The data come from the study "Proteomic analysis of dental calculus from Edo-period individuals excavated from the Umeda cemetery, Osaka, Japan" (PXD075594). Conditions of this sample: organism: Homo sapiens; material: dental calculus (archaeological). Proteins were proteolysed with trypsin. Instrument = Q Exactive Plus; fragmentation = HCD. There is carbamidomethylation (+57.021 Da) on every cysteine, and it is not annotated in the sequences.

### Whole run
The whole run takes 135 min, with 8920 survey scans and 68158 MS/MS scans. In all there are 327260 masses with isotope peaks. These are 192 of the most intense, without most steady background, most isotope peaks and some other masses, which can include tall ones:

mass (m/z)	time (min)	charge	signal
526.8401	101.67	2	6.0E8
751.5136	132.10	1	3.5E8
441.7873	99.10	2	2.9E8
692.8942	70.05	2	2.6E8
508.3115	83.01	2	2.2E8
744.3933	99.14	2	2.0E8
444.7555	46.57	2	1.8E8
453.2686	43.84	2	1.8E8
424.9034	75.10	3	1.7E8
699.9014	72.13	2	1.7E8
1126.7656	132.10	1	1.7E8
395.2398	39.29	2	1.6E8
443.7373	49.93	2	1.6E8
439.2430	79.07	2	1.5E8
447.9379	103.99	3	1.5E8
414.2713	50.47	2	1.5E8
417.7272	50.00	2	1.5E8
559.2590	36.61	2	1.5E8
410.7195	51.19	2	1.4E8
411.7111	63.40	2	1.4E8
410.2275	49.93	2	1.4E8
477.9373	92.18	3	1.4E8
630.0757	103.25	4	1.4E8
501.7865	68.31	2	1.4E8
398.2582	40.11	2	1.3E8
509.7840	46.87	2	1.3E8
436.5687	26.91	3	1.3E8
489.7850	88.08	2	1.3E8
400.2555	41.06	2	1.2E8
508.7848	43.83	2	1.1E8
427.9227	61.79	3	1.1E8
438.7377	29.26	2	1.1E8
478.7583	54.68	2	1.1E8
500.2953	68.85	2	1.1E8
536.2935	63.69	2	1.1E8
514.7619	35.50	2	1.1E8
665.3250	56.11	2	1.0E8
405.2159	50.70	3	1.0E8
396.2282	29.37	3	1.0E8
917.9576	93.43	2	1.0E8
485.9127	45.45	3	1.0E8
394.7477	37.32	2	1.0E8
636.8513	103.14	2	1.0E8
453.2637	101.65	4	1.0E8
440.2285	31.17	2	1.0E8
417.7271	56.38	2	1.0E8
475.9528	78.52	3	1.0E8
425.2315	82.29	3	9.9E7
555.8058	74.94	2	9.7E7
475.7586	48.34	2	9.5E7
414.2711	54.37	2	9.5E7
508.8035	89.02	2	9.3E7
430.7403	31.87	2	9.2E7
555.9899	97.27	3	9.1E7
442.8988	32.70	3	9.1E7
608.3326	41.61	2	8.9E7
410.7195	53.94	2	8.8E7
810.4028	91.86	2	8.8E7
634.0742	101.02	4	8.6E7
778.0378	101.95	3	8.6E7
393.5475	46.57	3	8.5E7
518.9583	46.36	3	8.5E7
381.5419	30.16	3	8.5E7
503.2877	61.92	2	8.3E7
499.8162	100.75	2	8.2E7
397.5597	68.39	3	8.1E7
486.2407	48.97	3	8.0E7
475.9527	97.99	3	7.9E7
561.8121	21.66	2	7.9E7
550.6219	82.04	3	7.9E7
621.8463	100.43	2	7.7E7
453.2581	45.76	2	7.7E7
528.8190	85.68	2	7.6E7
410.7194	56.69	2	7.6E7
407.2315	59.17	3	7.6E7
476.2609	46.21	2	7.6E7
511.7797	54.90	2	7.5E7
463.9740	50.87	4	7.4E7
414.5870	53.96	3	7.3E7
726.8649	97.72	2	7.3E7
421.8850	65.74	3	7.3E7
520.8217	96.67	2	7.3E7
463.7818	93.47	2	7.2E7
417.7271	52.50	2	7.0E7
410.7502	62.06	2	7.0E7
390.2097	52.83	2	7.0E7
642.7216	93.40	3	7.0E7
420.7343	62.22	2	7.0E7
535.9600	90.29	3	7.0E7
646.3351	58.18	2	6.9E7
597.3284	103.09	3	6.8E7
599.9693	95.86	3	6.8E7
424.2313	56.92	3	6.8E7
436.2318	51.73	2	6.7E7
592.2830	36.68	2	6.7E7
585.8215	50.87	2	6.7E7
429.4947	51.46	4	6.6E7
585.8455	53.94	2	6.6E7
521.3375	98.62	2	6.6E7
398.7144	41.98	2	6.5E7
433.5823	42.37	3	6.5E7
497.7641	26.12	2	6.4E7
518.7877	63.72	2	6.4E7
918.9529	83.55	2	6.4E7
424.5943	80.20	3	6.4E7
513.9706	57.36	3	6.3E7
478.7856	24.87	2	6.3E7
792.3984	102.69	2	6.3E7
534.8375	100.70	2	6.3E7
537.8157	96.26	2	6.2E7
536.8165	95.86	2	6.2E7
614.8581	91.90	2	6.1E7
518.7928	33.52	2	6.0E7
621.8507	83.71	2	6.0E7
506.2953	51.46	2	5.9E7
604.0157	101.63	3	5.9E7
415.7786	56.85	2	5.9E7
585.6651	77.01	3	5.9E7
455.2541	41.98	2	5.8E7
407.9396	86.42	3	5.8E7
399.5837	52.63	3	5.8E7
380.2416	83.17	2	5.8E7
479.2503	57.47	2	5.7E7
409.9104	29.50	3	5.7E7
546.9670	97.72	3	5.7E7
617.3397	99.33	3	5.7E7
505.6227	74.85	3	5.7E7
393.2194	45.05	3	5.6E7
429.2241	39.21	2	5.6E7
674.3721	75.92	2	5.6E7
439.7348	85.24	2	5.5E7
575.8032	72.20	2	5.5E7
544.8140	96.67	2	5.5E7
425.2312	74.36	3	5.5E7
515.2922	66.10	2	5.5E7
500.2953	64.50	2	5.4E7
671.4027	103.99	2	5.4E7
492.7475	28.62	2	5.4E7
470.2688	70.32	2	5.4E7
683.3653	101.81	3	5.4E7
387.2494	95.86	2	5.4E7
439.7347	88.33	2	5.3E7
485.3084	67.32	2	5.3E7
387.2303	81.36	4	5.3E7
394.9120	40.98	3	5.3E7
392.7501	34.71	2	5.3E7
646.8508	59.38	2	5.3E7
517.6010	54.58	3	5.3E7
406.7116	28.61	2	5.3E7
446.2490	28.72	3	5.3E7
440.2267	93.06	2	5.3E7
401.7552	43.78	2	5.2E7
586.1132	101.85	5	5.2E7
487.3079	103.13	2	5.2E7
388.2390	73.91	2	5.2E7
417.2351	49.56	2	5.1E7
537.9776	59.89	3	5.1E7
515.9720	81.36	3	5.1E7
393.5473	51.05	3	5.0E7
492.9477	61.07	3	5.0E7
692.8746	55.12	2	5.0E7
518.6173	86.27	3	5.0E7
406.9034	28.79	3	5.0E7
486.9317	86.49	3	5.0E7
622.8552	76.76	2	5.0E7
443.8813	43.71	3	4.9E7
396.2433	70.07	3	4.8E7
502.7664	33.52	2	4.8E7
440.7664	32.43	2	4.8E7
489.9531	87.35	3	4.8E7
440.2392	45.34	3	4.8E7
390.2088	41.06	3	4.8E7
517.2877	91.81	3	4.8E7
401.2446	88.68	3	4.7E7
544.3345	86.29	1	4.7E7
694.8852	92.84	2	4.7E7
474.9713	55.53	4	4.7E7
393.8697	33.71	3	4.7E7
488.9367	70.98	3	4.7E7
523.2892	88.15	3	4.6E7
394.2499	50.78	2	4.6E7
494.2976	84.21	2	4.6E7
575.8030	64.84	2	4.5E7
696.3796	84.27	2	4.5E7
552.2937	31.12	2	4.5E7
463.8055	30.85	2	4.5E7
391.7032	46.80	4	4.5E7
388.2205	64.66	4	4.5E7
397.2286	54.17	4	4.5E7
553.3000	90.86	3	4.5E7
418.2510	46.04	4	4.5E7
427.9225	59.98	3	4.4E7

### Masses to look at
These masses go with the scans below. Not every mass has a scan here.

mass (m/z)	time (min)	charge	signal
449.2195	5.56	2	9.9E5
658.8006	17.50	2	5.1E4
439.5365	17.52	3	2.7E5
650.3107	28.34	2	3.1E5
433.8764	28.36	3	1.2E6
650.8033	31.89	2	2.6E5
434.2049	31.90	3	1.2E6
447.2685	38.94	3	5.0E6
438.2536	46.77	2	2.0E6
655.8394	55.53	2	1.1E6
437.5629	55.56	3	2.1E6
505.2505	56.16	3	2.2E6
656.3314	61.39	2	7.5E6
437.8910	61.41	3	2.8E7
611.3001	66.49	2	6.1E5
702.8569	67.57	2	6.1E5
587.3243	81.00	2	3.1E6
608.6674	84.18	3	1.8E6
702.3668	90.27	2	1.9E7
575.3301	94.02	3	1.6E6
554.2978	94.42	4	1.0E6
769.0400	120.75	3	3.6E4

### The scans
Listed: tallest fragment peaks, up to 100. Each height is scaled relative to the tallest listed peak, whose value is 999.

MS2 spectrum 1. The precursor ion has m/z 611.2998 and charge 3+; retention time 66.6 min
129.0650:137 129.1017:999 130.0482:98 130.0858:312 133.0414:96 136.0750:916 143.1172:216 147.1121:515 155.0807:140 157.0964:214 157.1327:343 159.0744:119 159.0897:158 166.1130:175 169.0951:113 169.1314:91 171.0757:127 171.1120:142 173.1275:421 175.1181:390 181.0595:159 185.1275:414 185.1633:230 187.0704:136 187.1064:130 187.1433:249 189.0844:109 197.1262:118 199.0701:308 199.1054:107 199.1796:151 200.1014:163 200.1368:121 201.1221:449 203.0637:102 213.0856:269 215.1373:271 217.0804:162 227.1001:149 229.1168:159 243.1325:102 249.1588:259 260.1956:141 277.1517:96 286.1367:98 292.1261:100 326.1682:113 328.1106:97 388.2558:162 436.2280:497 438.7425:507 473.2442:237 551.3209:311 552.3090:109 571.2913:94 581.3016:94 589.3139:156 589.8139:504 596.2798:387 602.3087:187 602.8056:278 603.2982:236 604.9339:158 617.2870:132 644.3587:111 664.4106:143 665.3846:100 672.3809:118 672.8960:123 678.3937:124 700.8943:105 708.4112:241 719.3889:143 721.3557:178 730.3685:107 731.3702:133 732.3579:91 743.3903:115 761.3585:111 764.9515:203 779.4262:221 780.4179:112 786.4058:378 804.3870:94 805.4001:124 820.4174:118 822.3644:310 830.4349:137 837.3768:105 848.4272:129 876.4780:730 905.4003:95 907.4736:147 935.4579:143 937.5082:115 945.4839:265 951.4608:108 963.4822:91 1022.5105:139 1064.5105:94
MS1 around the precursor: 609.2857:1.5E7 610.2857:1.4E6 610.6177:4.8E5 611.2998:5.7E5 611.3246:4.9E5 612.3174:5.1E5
Ions assigned: none
Candidates: unassigned

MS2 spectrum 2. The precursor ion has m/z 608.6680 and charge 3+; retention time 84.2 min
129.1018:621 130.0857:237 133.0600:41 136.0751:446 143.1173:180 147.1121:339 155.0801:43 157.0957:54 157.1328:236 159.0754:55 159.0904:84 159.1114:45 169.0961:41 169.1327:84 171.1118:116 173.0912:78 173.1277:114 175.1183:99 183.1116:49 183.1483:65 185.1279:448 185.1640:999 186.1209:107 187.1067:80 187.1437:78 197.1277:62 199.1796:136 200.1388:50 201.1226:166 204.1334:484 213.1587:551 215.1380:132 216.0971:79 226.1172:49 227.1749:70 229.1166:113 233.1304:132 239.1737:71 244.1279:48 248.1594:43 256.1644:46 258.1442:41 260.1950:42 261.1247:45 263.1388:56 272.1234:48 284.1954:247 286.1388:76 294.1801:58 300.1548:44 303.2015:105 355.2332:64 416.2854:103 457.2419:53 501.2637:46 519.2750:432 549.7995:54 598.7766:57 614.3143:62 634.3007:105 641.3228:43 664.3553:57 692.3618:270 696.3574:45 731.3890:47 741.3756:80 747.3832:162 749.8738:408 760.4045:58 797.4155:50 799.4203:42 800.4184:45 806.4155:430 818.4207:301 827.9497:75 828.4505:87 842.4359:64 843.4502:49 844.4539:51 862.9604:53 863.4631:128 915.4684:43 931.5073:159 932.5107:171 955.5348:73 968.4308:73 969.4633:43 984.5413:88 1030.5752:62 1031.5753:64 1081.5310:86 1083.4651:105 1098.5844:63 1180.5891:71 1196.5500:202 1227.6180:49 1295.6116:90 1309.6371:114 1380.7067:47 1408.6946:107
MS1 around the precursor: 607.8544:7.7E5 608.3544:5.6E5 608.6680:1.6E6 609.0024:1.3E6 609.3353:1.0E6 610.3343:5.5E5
Ions assigned: 147.1121 is y1 | 204.1334 is y2 | 303.2015 is y3 | 416.2854 is y4 | 731.3890 is y7 | 984.5413 is y9 | 1098.5844 is y10 | 549.7995 is y10(2+) | 1227.6180 is y11 | 614.3143 is y11(2+) | 692.3618 is y13(2+) | 749.8738 is y14(2+) | 806.4155 is y15(2+) | 862.9604 is y16(2+) | 213.1587 is b2 | 1408.6946 is b13 | 129.1018 is y1-H2O | 130.0857 is y1-NH3 | 186.1209 is y2-H2O | 187.1067 is y2-NH3 | 797.4155 is y15-H2O(2+) | 185.1640 is a2 | 1380.7067 is a13 | 272.1234 is int. DGV | 286.1388 is int. LDG
Candidates:
  VLLDGVQ[+0.9840]NPRAEDLVGK (98%)

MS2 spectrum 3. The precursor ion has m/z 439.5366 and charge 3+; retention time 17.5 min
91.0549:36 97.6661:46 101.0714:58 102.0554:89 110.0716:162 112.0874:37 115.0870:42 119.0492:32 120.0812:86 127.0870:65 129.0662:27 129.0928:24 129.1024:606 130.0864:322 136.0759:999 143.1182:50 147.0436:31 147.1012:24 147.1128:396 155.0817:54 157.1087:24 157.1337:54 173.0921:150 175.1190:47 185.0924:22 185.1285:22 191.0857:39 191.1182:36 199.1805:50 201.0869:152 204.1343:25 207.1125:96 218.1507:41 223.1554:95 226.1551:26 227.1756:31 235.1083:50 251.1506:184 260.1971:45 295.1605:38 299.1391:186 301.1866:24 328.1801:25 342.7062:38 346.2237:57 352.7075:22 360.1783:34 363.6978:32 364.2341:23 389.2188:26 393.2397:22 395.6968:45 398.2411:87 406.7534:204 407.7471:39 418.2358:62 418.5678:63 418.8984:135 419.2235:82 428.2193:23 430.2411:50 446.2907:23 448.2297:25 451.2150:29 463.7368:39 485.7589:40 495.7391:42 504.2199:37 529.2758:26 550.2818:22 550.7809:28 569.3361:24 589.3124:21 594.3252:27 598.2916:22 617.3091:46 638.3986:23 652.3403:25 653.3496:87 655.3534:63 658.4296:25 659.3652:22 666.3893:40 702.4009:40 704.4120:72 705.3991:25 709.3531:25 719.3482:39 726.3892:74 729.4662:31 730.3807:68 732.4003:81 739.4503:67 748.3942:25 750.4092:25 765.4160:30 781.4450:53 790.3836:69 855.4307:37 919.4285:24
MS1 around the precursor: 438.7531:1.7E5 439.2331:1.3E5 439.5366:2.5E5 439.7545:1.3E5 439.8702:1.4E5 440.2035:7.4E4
Ions assigned: 147.1128 is y1 | 204.1343 is y2 | 301.1866 is y3 | 719.3482 is y6 | 360.1783 is y6(2+) | 790.3836 is y7 | 395.6968 is y7(2+) | 919.4285 is y8 | 495.7391 is y9(2+) | 129.1024 is y1-H2O | 130.0864 is y1-NH3 | 655.3534 is y6-CH4SO | 328.1801 is y6-CH4SO(2+) | 726.3892 is y7-CH4SO | 363.6978 is y7-CH4SO(2+) | 855.4307 is y8-CH4SO | 451.2150 is y8-H2O(2+) | 463.7368 is y9-CH4SO(2+) | 299.1391 is a2 | 102.0554 is immonium E | 112.0874 is immonium R-NH3 | 136.0759 is immonium Y
Candidates:
  YYAEAN[+0.9840]RM[+15.9949]PGK (95%)
  YYAEAN[+0.9840]RMP[+15.9949]GK (5%)

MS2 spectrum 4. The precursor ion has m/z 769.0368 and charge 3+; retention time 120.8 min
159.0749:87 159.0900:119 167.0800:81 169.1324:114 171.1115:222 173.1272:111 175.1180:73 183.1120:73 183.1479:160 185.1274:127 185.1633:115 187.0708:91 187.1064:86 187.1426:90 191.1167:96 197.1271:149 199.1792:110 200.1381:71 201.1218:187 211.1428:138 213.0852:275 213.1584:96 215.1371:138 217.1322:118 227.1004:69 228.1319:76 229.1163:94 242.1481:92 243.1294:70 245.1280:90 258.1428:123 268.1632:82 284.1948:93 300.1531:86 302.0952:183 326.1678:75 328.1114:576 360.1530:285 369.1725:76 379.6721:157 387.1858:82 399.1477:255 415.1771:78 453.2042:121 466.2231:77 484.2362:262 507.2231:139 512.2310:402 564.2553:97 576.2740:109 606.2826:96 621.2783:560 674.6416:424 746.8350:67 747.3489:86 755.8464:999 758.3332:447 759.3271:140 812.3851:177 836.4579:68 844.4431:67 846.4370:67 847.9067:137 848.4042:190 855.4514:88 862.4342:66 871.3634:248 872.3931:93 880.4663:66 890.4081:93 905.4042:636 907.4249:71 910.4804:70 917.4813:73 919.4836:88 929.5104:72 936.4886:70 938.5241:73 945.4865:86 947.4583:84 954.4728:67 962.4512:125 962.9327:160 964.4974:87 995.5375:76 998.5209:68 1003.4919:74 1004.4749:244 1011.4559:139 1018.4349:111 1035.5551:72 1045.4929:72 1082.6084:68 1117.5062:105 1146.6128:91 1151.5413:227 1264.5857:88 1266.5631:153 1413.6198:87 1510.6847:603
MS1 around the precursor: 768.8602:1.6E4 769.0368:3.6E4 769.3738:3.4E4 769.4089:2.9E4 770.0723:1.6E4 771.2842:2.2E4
Ions assigned: 564.2553 is y6 | 621.2783 is y7 | 758.3332 is y8 | 379.6721 is y8(2+) | 905.4042 is y9 | 453.2042 is y9(2+) | 1004.4749 is y10 | 1151.5413 is y11 | 576.2740 is y11(2+) | 1266.5631 is y12 | 1413.6198 is y13 | 1510.6847 is y14 | 755.8464 is y14(2+) | 812.3851 is y15(2+) | 847.9067 is y16(2+) | 962.9327 is y18(2+) | 1011.4559 is y19(2+) | 674.6416 is y19(3+) | 171.1115 is b2 | 284.1948 is b3 | 258.1428 is y2-H2O | 746.8350 is y14-H2O(2+) | 268.1632 is int. GLP | 300.1531 is int. DAL | 302.0952 is int. DDA | 326.1678 is int. LPD | 328.1114 is int. PDD | 360.1530 is int. PFD | 399.1477 is int. PDDA | 415.1771 is int. DDAL | 507.2231 is int. PFDF | 512.2310 is int. PDDAL | 848.4042 is y16(2+) isotope
Candidates:
  LGLPDDALPFDFVFHGGSGSEK (90%)

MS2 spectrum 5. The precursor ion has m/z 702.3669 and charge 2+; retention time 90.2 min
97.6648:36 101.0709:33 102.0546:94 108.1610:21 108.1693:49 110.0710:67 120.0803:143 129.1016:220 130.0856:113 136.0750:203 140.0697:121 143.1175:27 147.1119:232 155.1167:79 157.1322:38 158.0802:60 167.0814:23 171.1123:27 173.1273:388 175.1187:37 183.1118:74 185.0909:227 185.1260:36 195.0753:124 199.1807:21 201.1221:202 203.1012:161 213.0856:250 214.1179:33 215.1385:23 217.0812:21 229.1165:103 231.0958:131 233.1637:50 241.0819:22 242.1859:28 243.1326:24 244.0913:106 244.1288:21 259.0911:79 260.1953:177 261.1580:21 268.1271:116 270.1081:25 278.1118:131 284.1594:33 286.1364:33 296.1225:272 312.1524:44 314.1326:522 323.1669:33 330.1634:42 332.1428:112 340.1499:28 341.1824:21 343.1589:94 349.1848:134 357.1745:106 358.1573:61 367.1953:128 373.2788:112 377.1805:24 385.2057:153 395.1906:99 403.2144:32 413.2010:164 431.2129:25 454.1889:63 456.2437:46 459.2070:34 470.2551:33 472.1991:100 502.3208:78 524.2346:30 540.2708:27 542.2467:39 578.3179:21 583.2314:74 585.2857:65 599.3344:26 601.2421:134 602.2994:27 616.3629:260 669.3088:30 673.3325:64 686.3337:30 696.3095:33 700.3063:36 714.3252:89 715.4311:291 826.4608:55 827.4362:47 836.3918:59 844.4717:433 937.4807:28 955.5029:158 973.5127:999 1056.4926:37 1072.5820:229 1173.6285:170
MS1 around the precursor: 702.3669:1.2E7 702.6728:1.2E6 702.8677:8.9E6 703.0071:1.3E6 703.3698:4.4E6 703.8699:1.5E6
Ions assigned: 147.1119 is y1 | 260.1953 is y2 | 373.2788 is y3 | 502.3208 is y4 | 616.3629 is y5 | 715.4311 is y6 | 844.4717 is y7 | 973.5127 is y8 | 1072.5820 is y9 | 1173.6285 is y10 | 231.0958 is b2 | 332.1428 is b3 | 431.2129 is b4 | 129.1016 is y1-H2O | 130.0856 is y1-NH3 | 242.1859 is y2-H2O | 599.3344 is y5-NH3 | 826.4608 is y7-H2O | 955.5029 is y8-H2O | 578.3179 is y10-H2O(2+) | 213.0856 is b2-H2O | 314.1326 is b3-H2O | 413.2010 is b4-H2O | 542.2467 is b5-H2O | 102.0546 is a1 | 203.1012 is a2 | 403.2144 is a4 | 173.1273 is int. TV-CO | 183.1118 is int. TV-H2O | 201.1221 is int. TV | 214.1179 is int. VN | 215.1385 is int. EI-CO | 229.1165 is int. VE | 241.0819 is int. EE-H2O | 243.1326 is int. EI | 244.0913 is int. NE | 259.0911 is int. EE | 312.1524 is int. TVE-H2O | 330.1634 is int. TVE | 340.1499 is int. VEE-H2O | 343.1589 is int. EVN | 357.1745 is int. NEI | 358.1573 is int. VEE | 456.2437 is int. VNEI | 459.2070 is int. TVEE | 470.2551 is int. NEIL | 472.1991 is int. EEVN
Candidates:
  ETTVEEVNEILK (99%)

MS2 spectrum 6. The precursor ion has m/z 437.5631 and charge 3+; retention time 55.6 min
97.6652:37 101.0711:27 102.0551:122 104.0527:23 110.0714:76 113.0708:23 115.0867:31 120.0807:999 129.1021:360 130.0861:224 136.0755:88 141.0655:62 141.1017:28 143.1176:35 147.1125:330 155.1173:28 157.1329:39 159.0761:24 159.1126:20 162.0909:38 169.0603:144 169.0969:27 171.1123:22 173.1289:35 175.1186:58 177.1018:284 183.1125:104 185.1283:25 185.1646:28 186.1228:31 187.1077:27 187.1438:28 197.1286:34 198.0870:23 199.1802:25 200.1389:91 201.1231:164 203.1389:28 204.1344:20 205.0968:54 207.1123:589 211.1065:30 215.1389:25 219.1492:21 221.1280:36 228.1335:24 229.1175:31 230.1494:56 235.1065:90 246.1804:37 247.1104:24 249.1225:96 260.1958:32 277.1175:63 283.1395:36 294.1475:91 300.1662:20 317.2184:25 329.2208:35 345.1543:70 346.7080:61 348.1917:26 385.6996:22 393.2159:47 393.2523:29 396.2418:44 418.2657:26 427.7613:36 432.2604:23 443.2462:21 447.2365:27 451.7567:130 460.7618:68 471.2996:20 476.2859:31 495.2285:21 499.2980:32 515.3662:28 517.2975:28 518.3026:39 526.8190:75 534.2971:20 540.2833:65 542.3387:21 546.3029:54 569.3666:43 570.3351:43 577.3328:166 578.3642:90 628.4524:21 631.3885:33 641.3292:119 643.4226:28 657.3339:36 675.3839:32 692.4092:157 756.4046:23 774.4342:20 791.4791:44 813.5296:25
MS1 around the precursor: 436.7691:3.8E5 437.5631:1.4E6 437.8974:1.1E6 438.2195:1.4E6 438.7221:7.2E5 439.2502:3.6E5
Ions assigned: 147.1125 is y1 | 246.1804 is y2 | 393.2523 is y3 | 197.1286 is y3(2+) | 578.3642 is y5 | 692.4092 is y6 | 346.7080 is y6(2+) | 791.4791 is y7 | 396.2418 is y7(2+) | 460.7618 is y8(2+) | 534.2971 is y9(2+) | 129.1021 is y1-H2O | 130.0861 is y1-NH3 | 675.3839 is y6-NH3 | 451.7567 is y8-H2O(2+) | 169.0603 is b2-H2O | 102.0551 is a1 | 159.0761 is a2 | 300.1662 is int. NGK | 432.2604 is int. GKFV | 447.2365 is int. NGKF | 120.0807 is immonium F
Candidates:
  EGGFEVNGKFVK (99%)

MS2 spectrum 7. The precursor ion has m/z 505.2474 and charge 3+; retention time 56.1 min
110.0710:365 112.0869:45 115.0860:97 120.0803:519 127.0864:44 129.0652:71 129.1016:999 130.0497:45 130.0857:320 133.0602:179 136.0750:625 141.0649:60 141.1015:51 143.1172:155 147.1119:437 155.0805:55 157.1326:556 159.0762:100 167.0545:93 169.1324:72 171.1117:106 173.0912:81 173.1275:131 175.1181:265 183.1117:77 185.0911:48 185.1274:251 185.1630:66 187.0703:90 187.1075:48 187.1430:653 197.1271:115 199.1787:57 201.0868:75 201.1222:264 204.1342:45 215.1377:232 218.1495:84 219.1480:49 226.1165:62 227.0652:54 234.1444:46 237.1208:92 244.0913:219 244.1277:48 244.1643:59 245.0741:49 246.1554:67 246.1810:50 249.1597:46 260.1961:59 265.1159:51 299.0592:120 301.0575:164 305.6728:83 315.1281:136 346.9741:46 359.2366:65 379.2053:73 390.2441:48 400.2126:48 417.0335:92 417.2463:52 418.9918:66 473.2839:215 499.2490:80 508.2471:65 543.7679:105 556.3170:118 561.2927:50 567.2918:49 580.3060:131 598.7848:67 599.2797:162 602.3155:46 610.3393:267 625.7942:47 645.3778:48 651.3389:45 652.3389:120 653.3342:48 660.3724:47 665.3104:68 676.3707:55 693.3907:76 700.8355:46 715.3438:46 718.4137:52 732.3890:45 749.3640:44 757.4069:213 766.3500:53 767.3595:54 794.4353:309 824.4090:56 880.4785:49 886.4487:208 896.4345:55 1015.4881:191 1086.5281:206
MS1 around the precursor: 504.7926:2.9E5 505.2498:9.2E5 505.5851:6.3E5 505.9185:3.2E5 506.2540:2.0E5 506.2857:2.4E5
Ions assigned: 175.1181 is y1 | 246.1554 is y2 | 359.2366 is y3 | 473.2839 is y4 | 610.3393 is y5 | 305.6728 is y5(2+) | 757.4069 is y6 | 379.2053 is y6(2+) | 886.4487 is y7 | 1015.4881 is y8 | 508.2471 is y8(2+) | 1086.5281 is y9 | 543.7679 is y9(2+) | 665.3104 is y11(2+) | 185.1274 is b2 | 499.2490 is b5 | 599.2797 is y10-NH3(2+) | 625.7942 is b11-H2O(2+) | 157.1326 is a2 | 315.1281 is int. ADQ | 110.0710 is immonium H | 112.0869 is immonium R-NH3 | 120.0803 is immonium F
Candidates:
  LADQAEEFHNLAR (90%)

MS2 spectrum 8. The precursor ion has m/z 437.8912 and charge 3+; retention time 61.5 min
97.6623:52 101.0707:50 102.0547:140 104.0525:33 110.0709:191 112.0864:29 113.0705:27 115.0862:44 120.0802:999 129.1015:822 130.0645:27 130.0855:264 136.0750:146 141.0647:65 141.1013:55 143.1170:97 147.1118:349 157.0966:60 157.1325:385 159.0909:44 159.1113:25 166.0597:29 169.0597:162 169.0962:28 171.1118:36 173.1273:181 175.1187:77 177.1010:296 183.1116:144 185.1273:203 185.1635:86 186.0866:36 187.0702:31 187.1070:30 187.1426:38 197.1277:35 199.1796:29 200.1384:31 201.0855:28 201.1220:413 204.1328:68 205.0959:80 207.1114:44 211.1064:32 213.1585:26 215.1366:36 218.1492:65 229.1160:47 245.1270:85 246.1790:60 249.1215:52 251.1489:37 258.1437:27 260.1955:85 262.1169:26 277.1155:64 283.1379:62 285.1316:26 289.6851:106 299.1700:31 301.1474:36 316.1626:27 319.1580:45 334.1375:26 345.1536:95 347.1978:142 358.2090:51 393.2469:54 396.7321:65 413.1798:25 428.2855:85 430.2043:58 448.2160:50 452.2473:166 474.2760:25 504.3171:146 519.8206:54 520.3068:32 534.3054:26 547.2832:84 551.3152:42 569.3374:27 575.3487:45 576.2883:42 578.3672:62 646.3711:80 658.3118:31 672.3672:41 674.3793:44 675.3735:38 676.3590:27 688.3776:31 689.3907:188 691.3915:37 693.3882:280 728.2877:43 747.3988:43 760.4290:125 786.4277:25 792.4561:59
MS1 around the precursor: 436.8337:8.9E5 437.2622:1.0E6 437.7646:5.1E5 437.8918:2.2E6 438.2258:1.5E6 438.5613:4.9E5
Relative to scan 6, the neutral mass is about 0.98 Da heavier. Shared peaks include scan 6's y1, y2, y3, y3(2+) and y5. Moved by the same mass, divided by the ion's charge: scan 6's y6 to 693.3882, y6(2+) to 347.1978, y7 to 792.4561, y7(2+) to 396.7321.
Ions assigned: 147.1118 is y1 | 246.1790 is y2 | 393.2469 is y3 | 197.1277 is y3(2+) | 578.3672 is y5 | 289.6851 is y5(2+) | 693.3882 is y6 | 347.1978 is y6(2+) | 792.4561 is y7 | 396.7321 is y7(2+) | 187.0702 is b2 | 129.1015 is y1-H2O | 130.0855 is y1-NH3 | 504.3171 is y4-NH3 | 676.3590 is y6-NH3 | 452.2473 is y8-H2O(2+) | 169.0597 is b2-H2O | 102.0547 is a1 | 262.1169 is int. GGF | 301.1474 is int. N[+0.9840]GK | 334.1375 is int. GFE | 448.2160 is int. N[+0.9840]GKF | 120.0802 is immonium F
Candidates:
  EGGFEVN[+0.9840]GKFVK (99%)

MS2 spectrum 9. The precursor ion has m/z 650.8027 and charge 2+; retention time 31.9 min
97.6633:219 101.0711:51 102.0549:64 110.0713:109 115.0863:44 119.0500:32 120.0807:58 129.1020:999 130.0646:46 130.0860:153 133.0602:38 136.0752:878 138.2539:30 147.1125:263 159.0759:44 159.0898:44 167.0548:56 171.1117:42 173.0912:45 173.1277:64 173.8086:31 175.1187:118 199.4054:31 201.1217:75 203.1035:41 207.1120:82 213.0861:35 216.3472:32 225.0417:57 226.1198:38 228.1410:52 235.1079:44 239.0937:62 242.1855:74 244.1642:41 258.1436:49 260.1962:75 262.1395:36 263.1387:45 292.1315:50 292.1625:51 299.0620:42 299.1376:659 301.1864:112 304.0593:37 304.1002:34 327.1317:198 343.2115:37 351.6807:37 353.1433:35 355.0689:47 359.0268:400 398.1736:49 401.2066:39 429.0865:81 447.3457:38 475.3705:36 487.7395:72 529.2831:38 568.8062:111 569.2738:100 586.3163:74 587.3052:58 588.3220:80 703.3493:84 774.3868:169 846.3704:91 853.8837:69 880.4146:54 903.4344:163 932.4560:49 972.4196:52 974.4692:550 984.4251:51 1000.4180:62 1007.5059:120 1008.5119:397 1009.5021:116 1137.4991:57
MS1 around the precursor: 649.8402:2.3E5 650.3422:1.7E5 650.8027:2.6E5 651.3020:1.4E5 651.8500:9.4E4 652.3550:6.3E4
Relative to scan 3, this peptide measures about 16.00 Da lighter. The peaks in common include scan 3's y1 and y3. Shifted by that mass, divided by the ion's charge: that scan's y6 to 703.3493, y7 to 774.3868, y8 to 903.4344, y9(2+) to 487.7395.
Ions assigned: 147.1125 is y1 | 301.1864 is y3 | 588.3220 is y5 | 703.3493 is y6 | 774.3868 is y7 | 903.4344 is y8 | 974.4692 is y9 | 487.7395 is y9(2+) | 569.2738 is y10(2+) | 327.1317 is b2 | 398.1736 is b3 | 1000.4180 is b8 | 129.1020 is y1-H2O | 130.0860 is y1-NH3 | 299.1376 is a2 | 972.4196 is a8 | 207.1120 is int. YA-CO | 235.1079 is int. YA | 102.0549 is immonium E | 136.0752 is immonium Y
Candidates:
  YYAEAN[+0.9840]RMPGK (99%)

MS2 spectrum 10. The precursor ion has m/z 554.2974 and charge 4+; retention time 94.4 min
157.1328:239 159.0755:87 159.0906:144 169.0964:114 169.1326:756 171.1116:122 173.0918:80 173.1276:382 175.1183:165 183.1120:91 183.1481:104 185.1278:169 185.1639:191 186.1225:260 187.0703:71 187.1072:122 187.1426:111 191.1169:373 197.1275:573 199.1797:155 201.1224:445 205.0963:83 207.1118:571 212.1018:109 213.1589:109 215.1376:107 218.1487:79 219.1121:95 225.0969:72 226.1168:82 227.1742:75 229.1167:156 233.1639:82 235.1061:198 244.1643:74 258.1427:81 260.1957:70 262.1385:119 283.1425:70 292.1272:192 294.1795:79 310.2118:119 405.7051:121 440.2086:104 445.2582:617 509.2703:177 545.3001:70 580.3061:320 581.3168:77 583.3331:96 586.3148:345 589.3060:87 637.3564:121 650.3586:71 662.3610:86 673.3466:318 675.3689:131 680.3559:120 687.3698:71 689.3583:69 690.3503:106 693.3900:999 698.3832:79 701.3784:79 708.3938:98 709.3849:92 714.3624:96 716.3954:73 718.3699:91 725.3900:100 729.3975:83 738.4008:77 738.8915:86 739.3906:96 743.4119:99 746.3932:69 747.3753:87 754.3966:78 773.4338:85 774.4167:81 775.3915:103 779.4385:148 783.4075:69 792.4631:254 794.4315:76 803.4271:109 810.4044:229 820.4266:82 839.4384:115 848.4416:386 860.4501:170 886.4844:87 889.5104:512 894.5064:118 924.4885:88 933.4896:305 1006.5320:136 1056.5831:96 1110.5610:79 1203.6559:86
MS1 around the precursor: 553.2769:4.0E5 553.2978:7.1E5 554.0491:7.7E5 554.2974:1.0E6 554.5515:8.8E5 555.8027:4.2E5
Ions assigned: 262.1385 is y2 | 586.3148 is y5 | 673.3466 is y6 | 810.4044 is y7 | 405.7051 is y7(2+) | 1006.5320 is y9 | 848.4416 is y15(2+) | 933.4896 is y17(2+) | 201.1224 is b2 | 803.4271 is b8 | 839.4384 is y15-H2O(2+) | 924.4885 is y17-H2O(2+) | 183.1120 is b2-H2O | 173.1276 is a2 | 292.1272 is int. SFG | 440.2086 is int. PNID
Candidates:
  ISFGIGVERTFPVHSPNIDK picked at isotope +1 (90%)

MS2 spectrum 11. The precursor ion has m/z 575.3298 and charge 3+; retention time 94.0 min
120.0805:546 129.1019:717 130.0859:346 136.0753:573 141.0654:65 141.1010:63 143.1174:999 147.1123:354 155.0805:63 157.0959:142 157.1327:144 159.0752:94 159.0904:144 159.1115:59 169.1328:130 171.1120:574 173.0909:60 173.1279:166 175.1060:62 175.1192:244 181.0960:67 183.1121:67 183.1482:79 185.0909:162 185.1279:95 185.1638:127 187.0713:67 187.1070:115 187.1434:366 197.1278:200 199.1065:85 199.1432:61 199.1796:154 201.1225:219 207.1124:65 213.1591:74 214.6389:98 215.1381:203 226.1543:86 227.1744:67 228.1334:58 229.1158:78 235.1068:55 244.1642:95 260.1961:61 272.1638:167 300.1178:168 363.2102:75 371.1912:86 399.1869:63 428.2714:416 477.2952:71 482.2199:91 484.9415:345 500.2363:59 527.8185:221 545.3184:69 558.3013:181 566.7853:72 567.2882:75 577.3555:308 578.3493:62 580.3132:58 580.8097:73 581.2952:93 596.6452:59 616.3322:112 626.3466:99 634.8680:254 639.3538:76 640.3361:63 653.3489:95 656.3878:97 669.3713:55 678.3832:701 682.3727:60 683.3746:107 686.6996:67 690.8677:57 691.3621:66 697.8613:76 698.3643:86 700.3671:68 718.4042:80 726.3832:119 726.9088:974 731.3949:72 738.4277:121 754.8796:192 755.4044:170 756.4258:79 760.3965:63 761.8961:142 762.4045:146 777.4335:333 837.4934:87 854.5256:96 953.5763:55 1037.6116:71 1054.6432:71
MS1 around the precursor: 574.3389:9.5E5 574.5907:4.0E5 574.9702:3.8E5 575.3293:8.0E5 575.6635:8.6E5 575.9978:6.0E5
Ions assigned: 175.1192 is y1 | 428.2714 is y3 | 214.6389 is y3(2+) | 656.3878 is y5 | 854.5256 is y7 | 953.5763 is y8 | 477.2952 is y8(2+) | 1054.6432 is y9 | 527.8185 is y9(2+) | 577.3555 is y10(2+) | 634.8680 is y11(2+) | 678.3832 is y12(2+) | 484.9415 is y13(3+) | 777.4335 is y14(2+) | 171.1120 is b2 | 272.1638 is b3 | 726.9088 is b14(2+) | 639.3538 is y5-NH3 | 738.4277 is y6-NH3 | 837.4934 is y7-NH3 | 1037.6116 is y9-NH3 | 626.3466 is y11-NH3(2+) | 669.3713 is y12-H2O(2+) | 718.4042 is b14-NH3(2+) | 143.1174 is a2 | 244.1642 is a3 | 300.1178 is int. PSD | 399.1869 is int. PSDV | 500.2363 is int. PSDVT
Candidates:
  GITPSDVTVVVLDRPR (99%)

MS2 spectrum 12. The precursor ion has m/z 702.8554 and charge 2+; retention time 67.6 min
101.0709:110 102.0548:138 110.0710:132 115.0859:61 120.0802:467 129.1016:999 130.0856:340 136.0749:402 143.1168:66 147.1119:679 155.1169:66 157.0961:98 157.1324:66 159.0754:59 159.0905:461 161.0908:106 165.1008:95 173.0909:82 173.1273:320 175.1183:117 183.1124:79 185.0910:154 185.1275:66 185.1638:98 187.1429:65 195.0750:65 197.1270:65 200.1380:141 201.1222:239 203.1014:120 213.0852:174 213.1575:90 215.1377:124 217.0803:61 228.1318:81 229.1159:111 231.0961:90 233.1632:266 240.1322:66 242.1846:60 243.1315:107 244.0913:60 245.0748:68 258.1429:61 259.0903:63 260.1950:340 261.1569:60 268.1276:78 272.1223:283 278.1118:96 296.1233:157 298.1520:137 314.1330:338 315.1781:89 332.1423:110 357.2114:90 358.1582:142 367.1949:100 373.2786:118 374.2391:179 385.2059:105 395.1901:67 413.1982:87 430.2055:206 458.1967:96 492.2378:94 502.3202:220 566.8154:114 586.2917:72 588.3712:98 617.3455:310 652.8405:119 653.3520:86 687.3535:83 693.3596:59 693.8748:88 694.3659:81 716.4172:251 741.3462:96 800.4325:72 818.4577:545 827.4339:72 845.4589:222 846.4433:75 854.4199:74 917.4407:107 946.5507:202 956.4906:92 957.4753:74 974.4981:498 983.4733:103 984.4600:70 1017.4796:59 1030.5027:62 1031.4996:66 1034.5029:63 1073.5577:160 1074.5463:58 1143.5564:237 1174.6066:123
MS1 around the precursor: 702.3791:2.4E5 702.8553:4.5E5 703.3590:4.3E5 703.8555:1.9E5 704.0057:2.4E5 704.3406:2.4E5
Relative to scan 5, the neutral mass is about 0.98 Da heavier. The peaks in common include that scan's b2, b3, y1, y2, y3 and y4. Moved by the same mass: that scan's y5 to 617.3455, y6 to 716.4172, y7 to 845.4589, y8 to 974.4981, y9 to 1073.5577.
Ions assigned: 147.1119 is y1 | 260.1950 is y2 | 373.2786 is y3 | 502.3202 is y4 | 617.3455 is y5 | 716.4172 is y6 | 845.4589 is y7 | 974.4981 is y8 | 1073.5577 is y9 | 1174.6066 is y10 | 231.0961 is b2 | 332.1423 is b3 | 129.1016 is y1-H2O | 130.0856 is y1-NH3 | 242.1846 is y2-H2O | 956.4906 is y8-H2O | 957.4753 is y8-NH3 | 213.0852 is b2-H2O | 314.1330 is b3-H2O | 413.1982 is b4-H2O | 102.0548 is a1 | 203.1014 is a2 | 358.1582 is int. VEE
Candidates:
  ETTVEEVN[+0.9840]EILK (99%)

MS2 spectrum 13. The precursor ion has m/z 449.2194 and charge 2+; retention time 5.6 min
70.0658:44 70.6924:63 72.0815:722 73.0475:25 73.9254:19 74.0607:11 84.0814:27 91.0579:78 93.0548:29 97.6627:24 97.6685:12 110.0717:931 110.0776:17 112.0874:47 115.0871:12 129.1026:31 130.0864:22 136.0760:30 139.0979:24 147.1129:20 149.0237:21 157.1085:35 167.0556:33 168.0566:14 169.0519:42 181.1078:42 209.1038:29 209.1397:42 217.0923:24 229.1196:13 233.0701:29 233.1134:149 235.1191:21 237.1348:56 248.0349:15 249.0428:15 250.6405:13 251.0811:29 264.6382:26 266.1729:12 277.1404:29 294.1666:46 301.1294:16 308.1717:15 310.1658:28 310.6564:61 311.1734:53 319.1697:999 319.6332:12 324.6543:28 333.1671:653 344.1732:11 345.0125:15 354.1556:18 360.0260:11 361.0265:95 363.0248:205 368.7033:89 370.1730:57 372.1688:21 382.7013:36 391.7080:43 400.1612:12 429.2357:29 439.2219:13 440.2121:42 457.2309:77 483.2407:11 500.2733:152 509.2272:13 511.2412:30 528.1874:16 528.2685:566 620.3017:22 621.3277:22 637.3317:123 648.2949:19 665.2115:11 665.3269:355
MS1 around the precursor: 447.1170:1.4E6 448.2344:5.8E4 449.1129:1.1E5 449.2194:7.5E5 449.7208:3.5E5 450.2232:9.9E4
Ions assigned: 233.1134 is y2 | 370.1730 is y3 | 294.1666 is b2 | 457.2309 is b3 | 528.2685 is b4 | 264.6382 is b4(2+) | 665.3269 is b5 | 333.1671 is b5(2+) | 382.7013 is b6(2+) | 277.1404 is b2-NH3 | 439.2219 is b3-H2O | 511.2412 is b4-NH3 | 648.2949 is b5-NH3 | 324.6543 is b5-NH3(2+) | 266.1729 is a2 | 429.2357 is a3 | 500.2733 is a4 | 637.3317 is a5 | 440.2121 is precursor-H2O(2+) | 181.1078 is int. AH-CO | 209.1038 is int. AH | 209.1397 is int. HV-CO | 237.1348 is int. HV | 301.1294 is int. HY | 308.1717 is int. AHV | 372.1688 is int. HYA | 509.2272 is int. HYAH | 72.0815 is immonium V | 110.0717 is immonium H | 112.0874 is immonium R-NH3 | 136.0760 is immonium Y
Candidates:
  RHYAHVD (90%)

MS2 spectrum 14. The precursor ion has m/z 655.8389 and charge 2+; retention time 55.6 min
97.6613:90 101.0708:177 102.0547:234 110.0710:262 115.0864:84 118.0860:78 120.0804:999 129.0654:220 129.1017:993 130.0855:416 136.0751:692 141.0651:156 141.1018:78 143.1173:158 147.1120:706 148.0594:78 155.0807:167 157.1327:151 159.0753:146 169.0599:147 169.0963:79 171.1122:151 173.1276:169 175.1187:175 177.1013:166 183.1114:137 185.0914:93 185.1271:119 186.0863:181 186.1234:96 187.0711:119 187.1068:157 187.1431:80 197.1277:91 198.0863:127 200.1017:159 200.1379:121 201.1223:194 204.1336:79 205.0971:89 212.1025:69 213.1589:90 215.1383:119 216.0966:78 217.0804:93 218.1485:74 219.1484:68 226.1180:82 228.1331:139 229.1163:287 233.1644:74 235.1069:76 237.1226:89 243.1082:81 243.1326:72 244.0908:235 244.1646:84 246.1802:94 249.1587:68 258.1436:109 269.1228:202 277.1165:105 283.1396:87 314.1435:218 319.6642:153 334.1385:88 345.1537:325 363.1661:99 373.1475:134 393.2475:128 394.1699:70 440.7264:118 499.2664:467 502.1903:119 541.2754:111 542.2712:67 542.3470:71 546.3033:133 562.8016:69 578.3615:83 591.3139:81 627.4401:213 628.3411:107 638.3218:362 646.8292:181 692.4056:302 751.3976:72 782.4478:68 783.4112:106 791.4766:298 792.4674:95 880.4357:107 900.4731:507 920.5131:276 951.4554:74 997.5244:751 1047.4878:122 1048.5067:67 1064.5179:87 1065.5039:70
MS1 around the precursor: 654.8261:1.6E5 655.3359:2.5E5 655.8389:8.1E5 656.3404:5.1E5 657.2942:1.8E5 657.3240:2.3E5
The same neutral mass as scan 6, at another charge and at about the same time. Shared peaks include that scan's y1, y2, y3, y5, y6 and y7.
Ions assigned: 147.1120 is y1 | 246.1802 is y2 | 393.2475 is y3 | 578.3615 is y5 | 692.4056 is y6 | 791.4766 is y7 | 920.5131 is y8 | 562.8016 is y10(2+) | 591.3139 is y11(2+) | 187.0711 is b2 | 244.0908 is b3 | 1065.5039 is b10 | 129.1017 is y1-H2O | 130.0855 is y1-NH3 | 169.0599 is b2-H2O | 373.1475 is b4-H2O | 502.1903 is b5-H2O | 1047.4878 is b10-H2O | 102.0547 is a1 | 159.0753 is a2 | 216.0966 is a3 | 646.8292 is precursor-H2O(2+) | 334.1385 is int. GFE | 120.0804 is immonium F
Candidates:
  EGGFEVNGKFVK (99%)

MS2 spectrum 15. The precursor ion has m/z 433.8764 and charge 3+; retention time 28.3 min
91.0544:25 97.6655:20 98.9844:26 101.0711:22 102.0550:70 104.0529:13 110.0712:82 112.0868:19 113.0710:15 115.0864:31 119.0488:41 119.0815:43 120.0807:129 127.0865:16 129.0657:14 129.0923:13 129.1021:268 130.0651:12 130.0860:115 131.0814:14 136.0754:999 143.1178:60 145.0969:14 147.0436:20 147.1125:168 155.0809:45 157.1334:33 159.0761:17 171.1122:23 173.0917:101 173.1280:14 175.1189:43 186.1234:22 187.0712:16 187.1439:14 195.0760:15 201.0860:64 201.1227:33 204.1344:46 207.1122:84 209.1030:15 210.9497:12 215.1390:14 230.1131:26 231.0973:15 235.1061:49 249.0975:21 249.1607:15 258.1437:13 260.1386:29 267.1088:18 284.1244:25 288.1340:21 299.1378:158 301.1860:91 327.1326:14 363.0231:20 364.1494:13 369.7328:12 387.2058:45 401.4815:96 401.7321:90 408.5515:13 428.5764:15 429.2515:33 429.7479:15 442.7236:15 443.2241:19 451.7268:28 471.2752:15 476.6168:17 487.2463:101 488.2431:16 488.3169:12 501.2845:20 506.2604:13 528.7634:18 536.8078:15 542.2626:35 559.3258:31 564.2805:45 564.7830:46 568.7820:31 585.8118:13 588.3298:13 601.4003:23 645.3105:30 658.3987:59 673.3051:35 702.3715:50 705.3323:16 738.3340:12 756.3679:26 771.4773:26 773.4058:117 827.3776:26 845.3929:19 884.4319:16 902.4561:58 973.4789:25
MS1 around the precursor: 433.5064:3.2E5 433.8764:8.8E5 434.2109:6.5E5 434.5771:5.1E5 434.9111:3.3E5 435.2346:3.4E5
Against scan 9, this peptide measures about 0.98 Da lighter. Recurring here: scan 9's b2, y1, y3 and y5. Shifted by that mass, divided by the ion's charge: that scan's y6 to 702.3715, y7 to 773.4058, y8 to 902.4561, y9 to 973.4789, y9(2+) to 487.2463.
Ions assigned: 147.1125 is y1 | 204.1344 is y2 | 301.1860 is y3 | 588.3298 is y5 | 702.3715 is y6 | 773.4058 is y7 | 387.2058 is y7(2+) | 902.4561 is y8 | 451.7268 is y8(2+) | 973.4789 is y9 | 487.2463 is y9(2+) | 568.7820 is y10(2+) | 327.1326 is b2 | 129.1021 is y1-H2O | 130.0860 is y1-NH3 | 186.1234 is y2-H2O | 756.3679 is y7-NH3 | 884.4319 is y8-H2O | 442.7236 is y8-H2O(2+) | 299.1378 is a2 | 127.0865 is int. PG-CO | 155.0809 is int. PG | 173.0917 is int. AE-CO | 201.0860 is int. AE | 207.1122 is int. YA-CO | 235.1061 is int. YA | 364.1494 is int. YAE | 102.0550 is immonium E | 104.0529 is immonium M | 112.0868 is immonium R-NH3 | 136.0754 is immonium Y
Candidates:
  YYAEANRMPGK (99%)

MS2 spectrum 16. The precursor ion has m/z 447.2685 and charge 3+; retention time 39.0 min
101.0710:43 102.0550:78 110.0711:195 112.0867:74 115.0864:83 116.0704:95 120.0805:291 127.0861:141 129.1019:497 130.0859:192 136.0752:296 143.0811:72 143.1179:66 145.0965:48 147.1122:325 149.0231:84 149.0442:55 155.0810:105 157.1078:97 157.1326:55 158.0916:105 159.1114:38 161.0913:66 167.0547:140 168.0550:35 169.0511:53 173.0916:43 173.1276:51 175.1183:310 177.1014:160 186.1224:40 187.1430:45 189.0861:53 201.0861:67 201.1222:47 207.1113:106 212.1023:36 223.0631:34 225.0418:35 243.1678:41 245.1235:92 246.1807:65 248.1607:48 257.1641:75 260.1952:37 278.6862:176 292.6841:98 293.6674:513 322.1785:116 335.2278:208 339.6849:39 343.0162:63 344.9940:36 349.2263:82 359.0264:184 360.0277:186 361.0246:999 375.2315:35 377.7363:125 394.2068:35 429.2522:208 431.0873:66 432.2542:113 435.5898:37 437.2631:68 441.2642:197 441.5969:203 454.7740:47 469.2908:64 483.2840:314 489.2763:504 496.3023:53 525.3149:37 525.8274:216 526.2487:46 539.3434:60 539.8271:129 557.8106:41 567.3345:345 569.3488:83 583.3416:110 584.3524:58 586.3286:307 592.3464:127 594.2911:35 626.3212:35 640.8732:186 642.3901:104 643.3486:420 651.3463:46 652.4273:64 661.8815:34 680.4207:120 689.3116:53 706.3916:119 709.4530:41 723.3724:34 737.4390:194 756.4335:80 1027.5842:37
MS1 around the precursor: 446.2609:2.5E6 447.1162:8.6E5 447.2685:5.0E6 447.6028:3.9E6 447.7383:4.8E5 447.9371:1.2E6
Ions assigned: 175.1183 is y1 | 375.2315 is y3 | 432.2542 is y4 | 489.2763 is y5 | 586.3286 is y6 | 293.6674 is y6(2+) | 643.3486 is y7 | 322.1785 is y7(2+) | 756.4335 is y8 | 1027.5842 is y11 | 592.3464 is y12(2+) | 157.1078 is b2(2+) | 257.1641 is b4(2+) | 292.6841 is b5(2+) | 349.2263 is b6(2+) | 377.7363 is b7(2+) | 454.7740 is b9(2+) | 483.2840 is b10(2+) | 539.8271 is b11(2+) | 583.3416 is b12(2+) | 158.0916 is y1-NH3 | 245.1235 is y2-NH3 | 626.3212 is y7-NH3 | 496.3023 is b4-NH3 | 248.1607 is b4-H2O(2+) | 567.3345 is b5-NH3 | 680.4207 is b6-NH3 | 737.4390 is b7-NH3 | 441.2642 is precursor-H2O(3+) | 127.0861 is int. GP-CO | 155.0810 is int. GP | 173.1276 is int. LS-CO | 201.1222 is int. LS | 212.1023 is int. GPG | 112.0867 is immonium R-NH3 | 441.5969 is precursor-H2O(3+) isotope
Candidates:
  RRLSALGPGGLSR (80%)
  RRISALGPGGLSR (15%)

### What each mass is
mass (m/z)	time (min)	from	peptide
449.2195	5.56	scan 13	RHYAHVD
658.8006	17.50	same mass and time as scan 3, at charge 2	YYAEAN[+0.9840]RM[+15.9949]PGK (site uncertain)
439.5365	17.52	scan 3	YYAEAN[+0.9840]RM[+15.9949]PGK (site uncertain)
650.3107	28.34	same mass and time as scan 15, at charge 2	YYAEANRMPGK
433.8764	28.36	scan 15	YYAEANRMPGK
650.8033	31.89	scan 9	YYAEAN[+0.9840]RMPGK
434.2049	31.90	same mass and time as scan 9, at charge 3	YYAEAN[+0.9840]RMPGK
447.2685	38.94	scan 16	RRLSALGPGGLSR (I or L uncertain)
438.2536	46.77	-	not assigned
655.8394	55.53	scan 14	EGGFEVNGKFVK
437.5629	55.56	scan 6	EGGFEVNGKFVK
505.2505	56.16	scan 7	LADQAEEFHNLAR
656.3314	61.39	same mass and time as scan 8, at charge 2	EGGFEVN[+0.9840]GKFVK
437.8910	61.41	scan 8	EGGFEVN[+0.9840]GKFVK
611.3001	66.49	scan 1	not assigned
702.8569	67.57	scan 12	ETTVEEVN[+0.9840]EILK
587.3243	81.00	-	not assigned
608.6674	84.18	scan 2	VLLDGVQ[+0.9840]NPRAEDLVGK
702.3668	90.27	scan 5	ETTVEEVNEILK
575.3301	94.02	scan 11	GITPSDVTVVVLDRPR
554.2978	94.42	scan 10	ISFGIGVERTFPVHSPNIDK picked at isotope +1
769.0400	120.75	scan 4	LGLPDDALPFDFVFHGGSGSEK